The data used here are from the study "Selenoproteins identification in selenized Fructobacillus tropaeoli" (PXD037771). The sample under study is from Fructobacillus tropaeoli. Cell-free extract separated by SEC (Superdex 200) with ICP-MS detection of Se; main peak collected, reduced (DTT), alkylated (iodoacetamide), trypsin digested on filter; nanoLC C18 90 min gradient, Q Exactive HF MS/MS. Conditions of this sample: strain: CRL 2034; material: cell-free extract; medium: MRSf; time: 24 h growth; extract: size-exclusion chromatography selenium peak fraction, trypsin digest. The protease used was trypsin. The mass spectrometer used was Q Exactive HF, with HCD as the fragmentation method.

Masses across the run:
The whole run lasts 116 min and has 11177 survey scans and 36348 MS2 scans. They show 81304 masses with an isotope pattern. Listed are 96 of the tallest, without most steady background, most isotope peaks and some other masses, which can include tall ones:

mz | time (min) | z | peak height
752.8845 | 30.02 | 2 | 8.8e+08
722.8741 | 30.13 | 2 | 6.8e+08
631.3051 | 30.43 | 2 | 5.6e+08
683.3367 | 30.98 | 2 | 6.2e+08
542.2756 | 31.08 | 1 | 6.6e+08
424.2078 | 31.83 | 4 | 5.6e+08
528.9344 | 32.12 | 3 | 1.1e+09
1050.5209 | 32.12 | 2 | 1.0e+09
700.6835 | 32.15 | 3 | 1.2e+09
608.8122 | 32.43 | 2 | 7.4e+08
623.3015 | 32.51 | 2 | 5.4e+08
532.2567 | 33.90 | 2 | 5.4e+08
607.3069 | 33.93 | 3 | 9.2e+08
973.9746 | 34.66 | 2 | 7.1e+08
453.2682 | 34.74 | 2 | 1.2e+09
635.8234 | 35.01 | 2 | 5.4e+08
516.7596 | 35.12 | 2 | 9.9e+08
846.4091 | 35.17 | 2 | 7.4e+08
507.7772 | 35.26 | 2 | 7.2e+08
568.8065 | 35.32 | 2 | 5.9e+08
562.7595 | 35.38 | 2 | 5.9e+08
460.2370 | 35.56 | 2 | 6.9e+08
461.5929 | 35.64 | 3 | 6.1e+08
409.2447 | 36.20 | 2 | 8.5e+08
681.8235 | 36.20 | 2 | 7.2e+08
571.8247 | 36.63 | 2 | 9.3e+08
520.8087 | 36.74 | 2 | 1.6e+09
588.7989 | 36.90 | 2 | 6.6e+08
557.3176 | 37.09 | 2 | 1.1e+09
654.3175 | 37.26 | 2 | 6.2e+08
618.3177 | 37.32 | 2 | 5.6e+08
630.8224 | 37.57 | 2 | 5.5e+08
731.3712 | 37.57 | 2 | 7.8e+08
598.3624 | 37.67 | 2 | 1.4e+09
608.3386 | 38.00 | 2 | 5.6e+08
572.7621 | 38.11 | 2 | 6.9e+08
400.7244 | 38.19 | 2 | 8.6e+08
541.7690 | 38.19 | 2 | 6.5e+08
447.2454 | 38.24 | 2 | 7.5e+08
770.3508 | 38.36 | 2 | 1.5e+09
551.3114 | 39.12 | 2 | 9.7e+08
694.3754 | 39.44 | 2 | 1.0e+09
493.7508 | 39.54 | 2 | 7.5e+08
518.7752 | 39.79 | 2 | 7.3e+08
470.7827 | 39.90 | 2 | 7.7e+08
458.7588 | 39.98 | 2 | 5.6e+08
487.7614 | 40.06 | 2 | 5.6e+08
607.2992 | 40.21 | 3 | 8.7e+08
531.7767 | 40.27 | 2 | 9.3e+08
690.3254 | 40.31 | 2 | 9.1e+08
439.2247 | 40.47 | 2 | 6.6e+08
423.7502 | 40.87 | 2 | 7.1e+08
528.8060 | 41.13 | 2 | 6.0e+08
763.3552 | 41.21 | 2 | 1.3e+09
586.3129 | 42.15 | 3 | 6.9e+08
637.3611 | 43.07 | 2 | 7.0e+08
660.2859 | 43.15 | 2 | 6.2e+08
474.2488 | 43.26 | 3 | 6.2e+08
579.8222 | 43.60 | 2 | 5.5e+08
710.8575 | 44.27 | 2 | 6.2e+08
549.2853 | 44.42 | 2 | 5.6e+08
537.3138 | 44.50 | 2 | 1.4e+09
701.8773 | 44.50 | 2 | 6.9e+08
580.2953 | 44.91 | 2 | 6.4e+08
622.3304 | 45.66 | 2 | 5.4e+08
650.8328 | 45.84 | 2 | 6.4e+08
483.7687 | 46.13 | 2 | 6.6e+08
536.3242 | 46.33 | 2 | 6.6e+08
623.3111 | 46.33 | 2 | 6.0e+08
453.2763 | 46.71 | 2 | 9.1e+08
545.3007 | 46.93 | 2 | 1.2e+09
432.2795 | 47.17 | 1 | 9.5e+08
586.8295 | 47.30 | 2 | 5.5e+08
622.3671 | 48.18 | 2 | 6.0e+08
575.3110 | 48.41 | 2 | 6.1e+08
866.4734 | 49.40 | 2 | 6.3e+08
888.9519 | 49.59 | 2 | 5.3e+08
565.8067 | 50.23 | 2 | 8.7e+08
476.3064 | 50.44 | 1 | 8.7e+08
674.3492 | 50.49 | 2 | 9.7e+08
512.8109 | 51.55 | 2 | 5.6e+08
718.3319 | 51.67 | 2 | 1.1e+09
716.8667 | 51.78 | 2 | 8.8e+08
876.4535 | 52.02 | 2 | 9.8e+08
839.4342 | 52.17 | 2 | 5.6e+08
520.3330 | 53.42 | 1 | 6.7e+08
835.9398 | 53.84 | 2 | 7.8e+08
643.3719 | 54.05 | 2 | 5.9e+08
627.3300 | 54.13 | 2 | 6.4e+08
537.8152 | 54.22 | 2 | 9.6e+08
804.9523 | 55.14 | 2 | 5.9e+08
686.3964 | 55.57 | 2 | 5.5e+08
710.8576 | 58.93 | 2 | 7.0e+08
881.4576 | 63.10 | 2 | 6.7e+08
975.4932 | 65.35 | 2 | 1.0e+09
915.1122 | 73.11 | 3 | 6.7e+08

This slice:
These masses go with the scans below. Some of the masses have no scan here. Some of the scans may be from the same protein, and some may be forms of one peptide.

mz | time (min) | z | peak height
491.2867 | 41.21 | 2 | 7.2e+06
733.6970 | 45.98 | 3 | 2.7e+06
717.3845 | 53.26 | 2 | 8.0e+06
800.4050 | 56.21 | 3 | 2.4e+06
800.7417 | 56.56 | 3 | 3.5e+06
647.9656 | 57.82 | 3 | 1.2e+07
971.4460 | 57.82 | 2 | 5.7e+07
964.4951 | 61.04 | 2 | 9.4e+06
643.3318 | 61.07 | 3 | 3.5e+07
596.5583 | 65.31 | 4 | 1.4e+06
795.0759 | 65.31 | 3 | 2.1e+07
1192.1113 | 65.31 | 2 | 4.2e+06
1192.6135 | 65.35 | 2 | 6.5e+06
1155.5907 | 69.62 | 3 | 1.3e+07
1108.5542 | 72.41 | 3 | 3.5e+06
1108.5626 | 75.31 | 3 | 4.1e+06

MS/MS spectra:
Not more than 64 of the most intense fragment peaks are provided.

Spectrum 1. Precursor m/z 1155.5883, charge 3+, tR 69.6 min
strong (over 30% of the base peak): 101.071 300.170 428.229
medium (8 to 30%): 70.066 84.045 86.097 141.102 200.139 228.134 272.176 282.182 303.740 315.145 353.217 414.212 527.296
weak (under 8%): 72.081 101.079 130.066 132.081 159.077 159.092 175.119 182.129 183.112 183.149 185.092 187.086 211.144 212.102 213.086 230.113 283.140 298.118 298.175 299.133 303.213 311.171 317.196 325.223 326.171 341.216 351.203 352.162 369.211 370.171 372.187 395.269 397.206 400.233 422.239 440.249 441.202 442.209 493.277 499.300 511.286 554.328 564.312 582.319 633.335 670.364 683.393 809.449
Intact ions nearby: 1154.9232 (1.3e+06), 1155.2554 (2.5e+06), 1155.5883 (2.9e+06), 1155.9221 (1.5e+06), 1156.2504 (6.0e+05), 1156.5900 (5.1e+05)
Proposed peptide: IWQVPLAASAASAPDLLTTESMDLGDYETLKR at M+2 (confidence 0.35); anything else (confidence 0.65)
Identified fragments:
70.066 P immonium
72.081 V immonium
84.045 E-H2O immonium
86.097 L/I immonium
101.071 Q immonium
159.077 AS internal
159.092 W immonium
175.119 y1
183.149 PL-CO internal
185.092 PD-CO internal
200.139 y3-NH3++
211.144 PL internal
212.102 AAS-H2O internal
213.086 PD internal
228.134 QV internal
230.113 AAS internal
272.176 a2
282.182 PLA internal
300.170 b2
303.213 y2
315.145 WQ internal
326.171 PDL internal
353.217 PLAA internal
397.206 APDL internal
400.233 a3
414.212 WQV internal
428.229 b3
440.249 PLAAS internal
499.300 a4
511.286 PLAASA internal
527.296 b4
809.449 y6

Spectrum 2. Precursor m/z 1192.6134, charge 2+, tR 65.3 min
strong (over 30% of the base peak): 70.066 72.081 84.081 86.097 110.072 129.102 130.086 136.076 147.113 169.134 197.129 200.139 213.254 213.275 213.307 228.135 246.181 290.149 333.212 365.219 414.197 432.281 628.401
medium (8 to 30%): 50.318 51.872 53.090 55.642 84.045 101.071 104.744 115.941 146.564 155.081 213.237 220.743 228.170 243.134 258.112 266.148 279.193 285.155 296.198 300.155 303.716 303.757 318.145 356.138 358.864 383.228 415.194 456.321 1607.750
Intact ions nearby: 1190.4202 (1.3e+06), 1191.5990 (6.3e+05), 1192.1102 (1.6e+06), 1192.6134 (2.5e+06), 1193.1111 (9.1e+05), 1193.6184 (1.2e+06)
Proposed peptide: NIGEIMHSWLEQPGYPVVSVK at M+1 (confidence 0.90)
Identified fragments:
70.066 P immonium
72.081 V immonium
84.045 E-H2O immonium
84.081 K-NH3 immonium
86.097 L/I immonium
101.071 Q immonium
110.072 H immonium
129.102 y1-H2O
130.086 y1-NH3
136.076 Y immonium
147.113 y1
155.081 PG internal
169.134 PV-CO internal
197.129 PV internal
200.139 a2
228.135 b2
228.170 y2-H2O
243.134 EI internal
246.181 y2
285.155 b3
296.198 PVV internal
300.155 IGE internal
318.145 PGY internal
333.212 y3
356.138 MHS internal
383.228 PVVS internal
414.197 b4
415.194 PGYP internal
432.281 y4
628.401 y6

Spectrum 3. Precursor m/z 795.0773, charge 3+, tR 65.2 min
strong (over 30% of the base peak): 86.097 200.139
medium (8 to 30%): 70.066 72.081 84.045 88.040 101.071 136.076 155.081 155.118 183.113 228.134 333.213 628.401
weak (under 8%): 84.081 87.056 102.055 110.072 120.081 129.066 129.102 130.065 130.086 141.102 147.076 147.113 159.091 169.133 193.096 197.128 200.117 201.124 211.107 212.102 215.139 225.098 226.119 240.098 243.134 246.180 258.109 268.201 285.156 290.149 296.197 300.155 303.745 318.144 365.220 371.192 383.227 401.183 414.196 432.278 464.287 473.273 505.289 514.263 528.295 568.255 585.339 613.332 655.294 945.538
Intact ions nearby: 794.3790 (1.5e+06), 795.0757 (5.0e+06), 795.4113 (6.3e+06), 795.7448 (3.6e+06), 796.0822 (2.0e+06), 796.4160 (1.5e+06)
Proposed peptide: NIGEIMHSWLEQPGYPVVSVK (confidence 0.90)
Identified fragments:
70.066 P immonium
72.081 V immonium
84.045 E-H2O immonium
84.081 K-NH3 immonium
86.097 L/I immonium
87.056 a1
101.071 Q immonium
102.055 E immonium
110.072 H immonium
129.102 y1-H2O
130.086 y1-NH3
136.076 Y immonium
147.113 y1
155.081 PG internal
159.091 W immonium
169.133 PV-CO internal
197.128 PV internal
200.139 a2
211.107 b2-NH3
215.139 EI-CO internal
225.098 HS internal
226.119 QP internal
228.134 b2
240.098 EQ-H2O internal
243.134 EI internal
246.180 y2
258.109 EQ internal
285.156 b3
296.197 PVV internal
300.155 IGE internal
318.144 PGY internal
333.213 y3
371.192 LEQ internal
383.227 PVVS internal
414.196 b4
432.278 y4
473.273 y9++
514.263 PGYPV internal
528.295 y10-H2O++
613.332 PGYPVV internal
628.401 y6
945.538 y9

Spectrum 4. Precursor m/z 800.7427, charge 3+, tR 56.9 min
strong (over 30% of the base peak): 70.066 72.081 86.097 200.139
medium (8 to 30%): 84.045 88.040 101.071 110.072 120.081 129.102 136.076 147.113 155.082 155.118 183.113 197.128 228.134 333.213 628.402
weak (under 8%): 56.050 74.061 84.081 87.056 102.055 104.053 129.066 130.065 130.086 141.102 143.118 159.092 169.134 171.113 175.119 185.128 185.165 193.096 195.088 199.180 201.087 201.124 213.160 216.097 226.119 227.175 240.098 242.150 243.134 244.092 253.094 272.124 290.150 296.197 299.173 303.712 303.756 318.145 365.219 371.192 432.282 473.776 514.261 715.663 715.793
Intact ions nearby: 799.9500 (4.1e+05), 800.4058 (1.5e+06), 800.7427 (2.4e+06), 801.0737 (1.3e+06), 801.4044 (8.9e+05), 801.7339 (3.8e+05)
Proposed peptide: unidentified

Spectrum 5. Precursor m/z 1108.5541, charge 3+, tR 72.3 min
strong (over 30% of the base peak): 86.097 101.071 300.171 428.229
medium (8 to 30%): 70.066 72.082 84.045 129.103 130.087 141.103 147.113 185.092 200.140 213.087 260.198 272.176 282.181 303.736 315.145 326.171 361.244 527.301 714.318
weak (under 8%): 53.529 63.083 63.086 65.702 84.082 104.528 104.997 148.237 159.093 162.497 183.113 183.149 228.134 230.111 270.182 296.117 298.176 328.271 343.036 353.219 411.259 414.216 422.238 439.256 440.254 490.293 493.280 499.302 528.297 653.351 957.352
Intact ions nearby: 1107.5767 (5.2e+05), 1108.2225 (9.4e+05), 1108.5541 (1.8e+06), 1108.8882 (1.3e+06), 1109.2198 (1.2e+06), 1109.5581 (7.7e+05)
Proposed peptide: IWQVPLAASAASAPDLLTTESM(+15.99)DLGDYETLK at M+1 (confidence 0.90)
Identified fragments:
70.066 P immonium
72.082 V immonium
84.045 E-H2O immonium
84.082 K-NH3 immonium
86.097 L/I immonium
101.071 Q immonium
129.103 y1-H2O
130.087 y1-NH3
147.113 y1
159.093 W immonium
185.092 PD-CO internal
200.140 QV-CO internal
213.087 PD internal
228.134 QV internal
260.198 y2
272.176 a2
282.181 PLA internal
300.171 b2
315.145 WQ internal
326.171 PDL internal
353.219 PLAA internal
361.244 y3
414.216 WQV internal
428.229 b3
439.256 PDLL internal
440.254 PLAAS internal
490.293 y4
499.302 a4
527.301 b4
653.351 y5

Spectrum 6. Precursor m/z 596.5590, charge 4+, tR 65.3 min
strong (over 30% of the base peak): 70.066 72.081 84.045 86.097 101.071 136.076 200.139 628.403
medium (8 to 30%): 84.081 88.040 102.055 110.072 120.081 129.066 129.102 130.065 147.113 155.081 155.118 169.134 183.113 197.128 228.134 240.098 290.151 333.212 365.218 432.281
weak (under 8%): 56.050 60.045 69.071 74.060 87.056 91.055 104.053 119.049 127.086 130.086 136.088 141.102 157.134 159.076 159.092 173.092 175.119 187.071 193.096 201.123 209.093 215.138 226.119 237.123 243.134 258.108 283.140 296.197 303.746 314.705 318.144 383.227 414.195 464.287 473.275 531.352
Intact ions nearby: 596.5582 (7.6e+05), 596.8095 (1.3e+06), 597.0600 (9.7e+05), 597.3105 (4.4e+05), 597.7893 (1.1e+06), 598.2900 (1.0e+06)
Same neutral mass as scan 3, in a different charge state and at about the same time. The peaks in common include that scan's b2, b4, y1, y3, y4, y6 and y9++.
Proposed peptide: NIGEIMHSWLEQPGYPVVSVK (confidence 0.90)
Identified fragments:
60.045 S immonium
70.066 P immonium
72.081 V immonium
74.060 y1++
84.045 E-H2O immonium
84.081 K-NH3 immonium
86.097 L/I immonium
87.056 a1
101.071 Q immonium
102.055 E immonium
104.053 M immonium
110.072 H immonium
127.086 PG-CO internal
129.102 y1-H2O
130.086 y1-NH3
136.076 Y immonium
147.113 y1
155.081 PG internal
159.076 GE-CO internal
159.092 W immonium
169.134 PV-CO internal
187.071 GE internal
197.128 PV internal
200.139 a2
215.138 EI-CO internal
226.119 QP internal
228.134 b2
240.098 EQ-H2O internal
243.134 EI internal
258.108 EQ internal
283.140 QPG internal
296.197 PVV internal
314.705 y6++
318.144 PGY internal
333.212 y3
383.227 PVVS internal
414.195 b4
432.281 y4
473.275 y9++
531.352 y5
628.403 y6

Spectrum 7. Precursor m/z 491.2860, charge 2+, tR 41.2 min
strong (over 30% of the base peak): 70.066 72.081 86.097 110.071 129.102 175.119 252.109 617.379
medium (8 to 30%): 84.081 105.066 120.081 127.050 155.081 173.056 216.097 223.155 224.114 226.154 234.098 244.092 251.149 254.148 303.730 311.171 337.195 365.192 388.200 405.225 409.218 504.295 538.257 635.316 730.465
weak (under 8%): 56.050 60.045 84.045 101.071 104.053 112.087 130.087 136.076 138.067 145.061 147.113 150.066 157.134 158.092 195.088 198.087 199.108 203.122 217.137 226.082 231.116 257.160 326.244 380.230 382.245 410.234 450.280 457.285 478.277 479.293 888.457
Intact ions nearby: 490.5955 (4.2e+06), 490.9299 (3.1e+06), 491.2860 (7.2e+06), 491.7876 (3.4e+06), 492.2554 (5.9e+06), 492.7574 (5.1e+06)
Proposed peptide: GGHLLVMVR (confidence 0.99)
Identified fragments:
72.081 V immonium
86.097 L/I immonium
104.053 M immonium
110.071 H immonium
112.087 R-NH3 immonium
158.092 y1-NH3
175.119 y1
195.088 GH internal
203.122 VM-CO internal
223.155 HL-CO internal
224.114 a3
231.116 VM internal
234.098 b3-H2O
251.149 HL internal
252.109 b3
257.160 y2-NH3
326.244 LLV internal
337.195 a4
365.192 b4
388.200 y3-NH3
405.225 y3
450.280 a5
457.285 LLVM internal
478.277 b5
504.295 y4
617.379 y5
730.465 y6
Further peaks fit a co-eluting peptide: GDAIPKPGVPESFR (3+, m/z 490.60): b2 173.056, b3 244.092, y3 409.218, y5 635.316, y8 888.457

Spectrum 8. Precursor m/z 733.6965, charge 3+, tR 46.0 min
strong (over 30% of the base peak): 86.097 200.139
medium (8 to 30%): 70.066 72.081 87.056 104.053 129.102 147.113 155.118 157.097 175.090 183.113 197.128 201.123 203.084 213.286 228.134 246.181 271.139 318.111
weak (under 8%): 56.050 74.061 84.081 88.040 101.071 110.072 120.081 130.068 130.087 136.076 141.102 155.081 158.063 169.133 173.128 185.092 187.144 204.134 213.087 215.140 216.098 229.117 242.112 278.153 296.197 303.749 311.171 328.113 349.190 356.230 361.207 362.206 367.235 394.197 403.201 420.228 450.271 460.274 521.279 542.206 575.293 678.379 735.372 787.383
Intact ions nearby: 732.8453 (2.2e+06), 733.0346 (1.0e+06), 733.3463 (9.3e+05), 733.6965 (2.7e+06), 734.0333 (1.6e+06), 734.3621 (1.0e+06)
Proposed peptide: unassigned

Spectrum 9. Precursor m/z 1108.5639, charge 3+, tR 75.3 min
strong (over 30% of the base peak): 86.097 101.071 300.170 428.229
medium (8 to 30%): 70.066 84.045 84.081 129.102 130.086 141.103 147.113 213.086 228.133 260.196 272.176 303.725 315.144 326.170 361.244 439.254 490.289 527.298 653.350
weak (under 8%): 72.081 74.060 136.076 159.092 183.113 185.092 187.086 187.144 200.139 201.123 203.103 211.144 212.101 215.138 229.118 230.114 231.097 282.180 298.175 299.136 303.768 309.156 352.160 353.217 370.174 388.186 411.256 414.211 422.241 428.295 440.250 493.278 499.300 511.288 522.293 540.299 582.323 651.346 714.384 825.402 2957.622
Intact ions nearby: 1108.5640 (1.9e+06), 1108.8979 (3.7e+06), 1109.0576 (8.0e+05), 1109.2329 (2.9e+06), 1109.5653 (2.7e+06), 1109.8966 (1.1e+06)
Proposed peptide: IWQVPLAASAASAPDLLTTESM(+15.99)DLGDYETLK at M+1 (confidence 0.90)
Identified fragments:
70.066 P immonium
72.081 V immonium
74.060 y1++
84.045 E-H2O immonium
84.081 K-NH3 immonium
86.097 L/I immonium
101.071 Q immonium
129.102 y1-H2O
130.086 y1-NH3
136.076 Y immonium
147.113 y1
159.092 W immonium
185.092 PD-CO internal
187.144 LT-CO internal
200.139 QV-CO internal
201.123 DL-CO internal
203.103 TT internal
211.144 PL internal
212.101 AAS-H2O internal
213.086 PD internal
215.138 LT internal
228.133 QV internal
229.118 DL internal
230.114 AAS internal
231.097 TE internal
260.196 y2
272.176 a2
282.180 PLA internal
300.170 b2
315.144 WQ internal
326.170 PDL internal
353.217 PLAA internal
361.244 y3
414.211 WQV internal
428.229 b3
439.254 PDLL internal
440.250 PLAAS internal
490.289 y4
499.300 a4
511.288 PLAASA internal
527.298 b4
540.299 PDLLT internal
653.350 y5
825.402 y7

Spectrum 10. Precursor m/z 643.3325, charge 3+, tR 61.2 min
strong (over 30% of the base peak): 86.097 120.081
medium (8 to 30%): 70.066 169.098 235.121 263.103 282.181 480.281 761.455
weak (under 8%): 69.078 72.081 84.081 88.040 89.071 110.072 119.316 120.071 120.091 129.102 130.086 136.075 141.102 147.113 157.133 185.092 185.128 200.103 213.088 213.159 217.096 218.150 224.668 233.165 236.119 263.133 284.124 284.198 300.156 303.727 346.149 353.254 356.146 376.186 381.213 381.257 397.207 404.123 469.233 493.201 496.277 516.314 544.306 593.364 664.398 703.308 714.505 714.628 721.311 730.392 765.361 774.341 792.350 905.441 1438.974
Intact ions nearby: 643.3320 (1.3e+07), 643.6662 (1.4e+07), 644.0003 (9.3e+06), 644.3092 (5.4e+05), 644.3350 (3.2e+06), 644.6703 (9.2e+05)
Proposed peptide: HPEEIDALFDPAIVYAK (confidence 0.99)
Identified fragments:
70.066 P immonium
72.081 V immonium
84.081 K-NH3 immonium
86.097 L/I immonium
88.040 D immonium
110.072 H immonium
120.081 F immonium
129.102 y1-H2O
130.086 y1-NH3
136.075 Y immonium
141.102 PA-CO internal
147.113 y1
157.133 AL-CO internal
169.098 PA internal
185.092 DP-CO internal
185.128 AL internal
213.088 DP internal
213.159 IV internal
218.150 y2
235.121 b2
263.103 FD internal
282.181 PAI internal
284.124 DPA internal
284.198 AIV internal
300.156 IDA internal
346.149 b3-H2O
356.146 PEE internal
376.186 LFD internal
381.213 y3
397.207 DPAI internal
480.281 y4
493.201 b4
593.364 y5
664.398 y6
703.308 b6-H2O
721.311 b6
761.455 y7
774.341 b7-H2O
792.350 b7
905.441 b8

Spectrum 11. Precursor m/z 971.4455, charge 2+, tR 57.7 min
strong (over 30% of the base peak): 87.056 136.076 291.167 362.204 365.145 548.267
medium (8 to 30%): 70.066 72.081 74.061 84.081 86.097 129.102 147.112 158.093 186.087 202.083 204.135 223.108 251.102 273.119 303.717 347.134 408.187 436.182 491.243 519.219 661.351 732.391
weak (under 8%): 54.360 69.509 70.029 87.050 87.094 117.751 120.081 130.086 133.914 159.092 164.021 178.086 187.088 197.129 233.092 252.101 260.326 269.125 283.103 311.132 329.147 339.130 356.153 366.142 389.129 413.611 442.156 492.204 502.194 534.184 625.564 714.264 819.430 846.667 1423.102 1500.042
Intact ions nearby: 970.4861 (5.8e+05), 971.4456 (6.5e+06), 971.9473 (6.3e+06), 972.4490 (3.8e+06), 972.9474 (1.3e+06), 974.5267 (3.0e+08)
Proposed peptide: YSNATGDDLWSALGEASGK (confidence 0.99)
Identified fragments:
74.061 T immonium
84.081 K-NH3 immonium
86.097 L/I immonium
87.056 N immonium
129.102 y1-H2O
130.086 y1-NH3
136.076 Y immonium
147.112 y1
158.093 NA-CO internal
159.092 W immonium
186.087 NA internal
202.083 SN internal
204.135 y2
223.108 a2
233.092 b2-H2O
251.102 b2
273.119 SNA internal
291.167 y3
347.134 b3-H2O
362.204 y4
365.145 b3
389.129 TGDD internal
408.187 a4
436.182 b4
491.243 y5
519.219 b5-H2O
548.267 y6
661.351 y7
732.391 y8
819.430 y9

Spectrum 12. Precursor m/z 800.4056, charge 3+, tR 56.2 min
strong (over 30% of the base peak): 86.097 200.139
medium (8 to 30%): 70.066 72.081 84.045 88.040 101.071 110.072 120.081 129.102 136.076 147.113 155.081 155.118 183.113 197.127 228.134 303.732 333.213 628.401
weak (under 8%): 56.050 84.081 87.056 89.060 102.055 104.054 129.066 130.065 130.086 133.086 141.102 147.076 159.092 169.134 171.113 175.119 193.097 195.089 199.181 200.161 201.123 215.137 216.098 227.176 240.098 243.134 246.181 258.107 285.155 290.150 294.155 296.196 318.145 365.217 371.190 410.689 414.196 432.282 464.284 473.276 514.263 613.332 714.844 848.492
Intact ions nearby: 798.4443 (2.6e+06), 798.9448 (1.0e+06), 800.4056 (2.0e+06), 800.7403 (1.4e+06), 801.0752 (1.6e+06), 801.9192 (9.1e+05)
Relative to scan 3, this peptide measures about 15.98 Da heavier. Recurring here: that scan's b3, b4, y1, y2, y3, y4, y6 and y9++.
Proposed peptide: NIGEIM(+15.99)HSWLEQPGYPVVSVK (confidence 0.98)
Identified fragments:
70.066 P immonium
72.081 V immonium
84.045 E-H2O immonium
84.081 K-NH3 immonium
86.097 L/I immonium
87.056 a1
101.071 Q immonium
102.055 E immonium
104.054 M immonium
110.072 H immonium
129.102 y1-H2O
130.086 y1-NH3
136.076 Y immonium
147.113 y1
155.081 PG internal
159.092 W immonium
169.134 PV-CO internal
171.113 IG internal
197.127 PV internal
200.139 a2
215.137 EI-CO internal
228.134 b2
240.098 EQ-H2O internal
243.134 EI internal
246.181 y2
258.107 EQ internal
285.155 b3
296.196 PVV internal
318.145 PGY internal
333.213 y3
371.190 LEQ internal
414.196 b4
432.282 y4
473.276 y9++
514.263 PGYPV internal
613.332 PGYPVV internal
628.401 y6
848.492 y8

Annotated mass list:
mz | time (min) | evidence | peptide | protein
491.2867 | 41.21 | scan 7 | GGHLLVMVR | pepN
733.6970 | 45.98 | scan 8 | unassigned | -
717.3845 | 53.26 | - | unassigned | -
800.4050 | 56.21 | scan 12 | NIGEIM(+15.99)HSWLEQPGYPVVSVK | pepN
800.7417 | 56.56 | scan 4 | unassigned | -
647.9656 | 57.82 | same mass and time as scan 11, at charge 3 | YSNATGDDLWSALGEASGK | pepN
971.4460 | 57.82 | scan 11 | YSNATGDDLWSALGEASGK | pepN
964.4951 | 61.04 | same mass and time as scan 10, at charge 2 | HPEEIDALFDPAIVYAK | pepN
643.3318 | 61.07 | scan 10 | HPEEIDALFDPAIVYAK | pepN
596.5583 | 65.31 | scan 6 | NIGEIMHSWLEQPGYPVVSVK | pepN
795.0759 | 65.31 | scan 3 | NIGEIMHSWLEQPGYPVVSVK | pepN
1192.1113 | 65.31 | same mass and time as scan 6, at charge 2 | NIGEIMHSWLEQPGYPVVSVK | pepN
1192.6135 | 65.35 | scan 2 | NIGEIMHSWLEQPGYPVVSVK at M+1 | pepN
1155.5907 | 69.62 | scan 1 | IWQVPLAASAASAPDLLTTESMDLGDYETLKR at M+2 (only a guess) | pepN, if the peptide is right
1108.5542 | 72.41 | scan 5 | IWQVPLAASAASAPDLLTTESM(+15.99)DLGDYETLK at M+1 | pepN
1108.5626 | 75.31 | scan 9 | IWQVPLAASAASAPDLLTTESM(+15.99)DLGDYETLK at M+1 | pepN

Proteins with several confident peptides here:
- Scans 2, 3, 5, 6, 7, 9, 10, 11 and 12: 5 peptides of Aminopeptidase (pepN, A0A3F3H8L1). These scans cover residues 362-387, 408-447 and 476-506 of its 850 residues. Scan 1 may belong here too.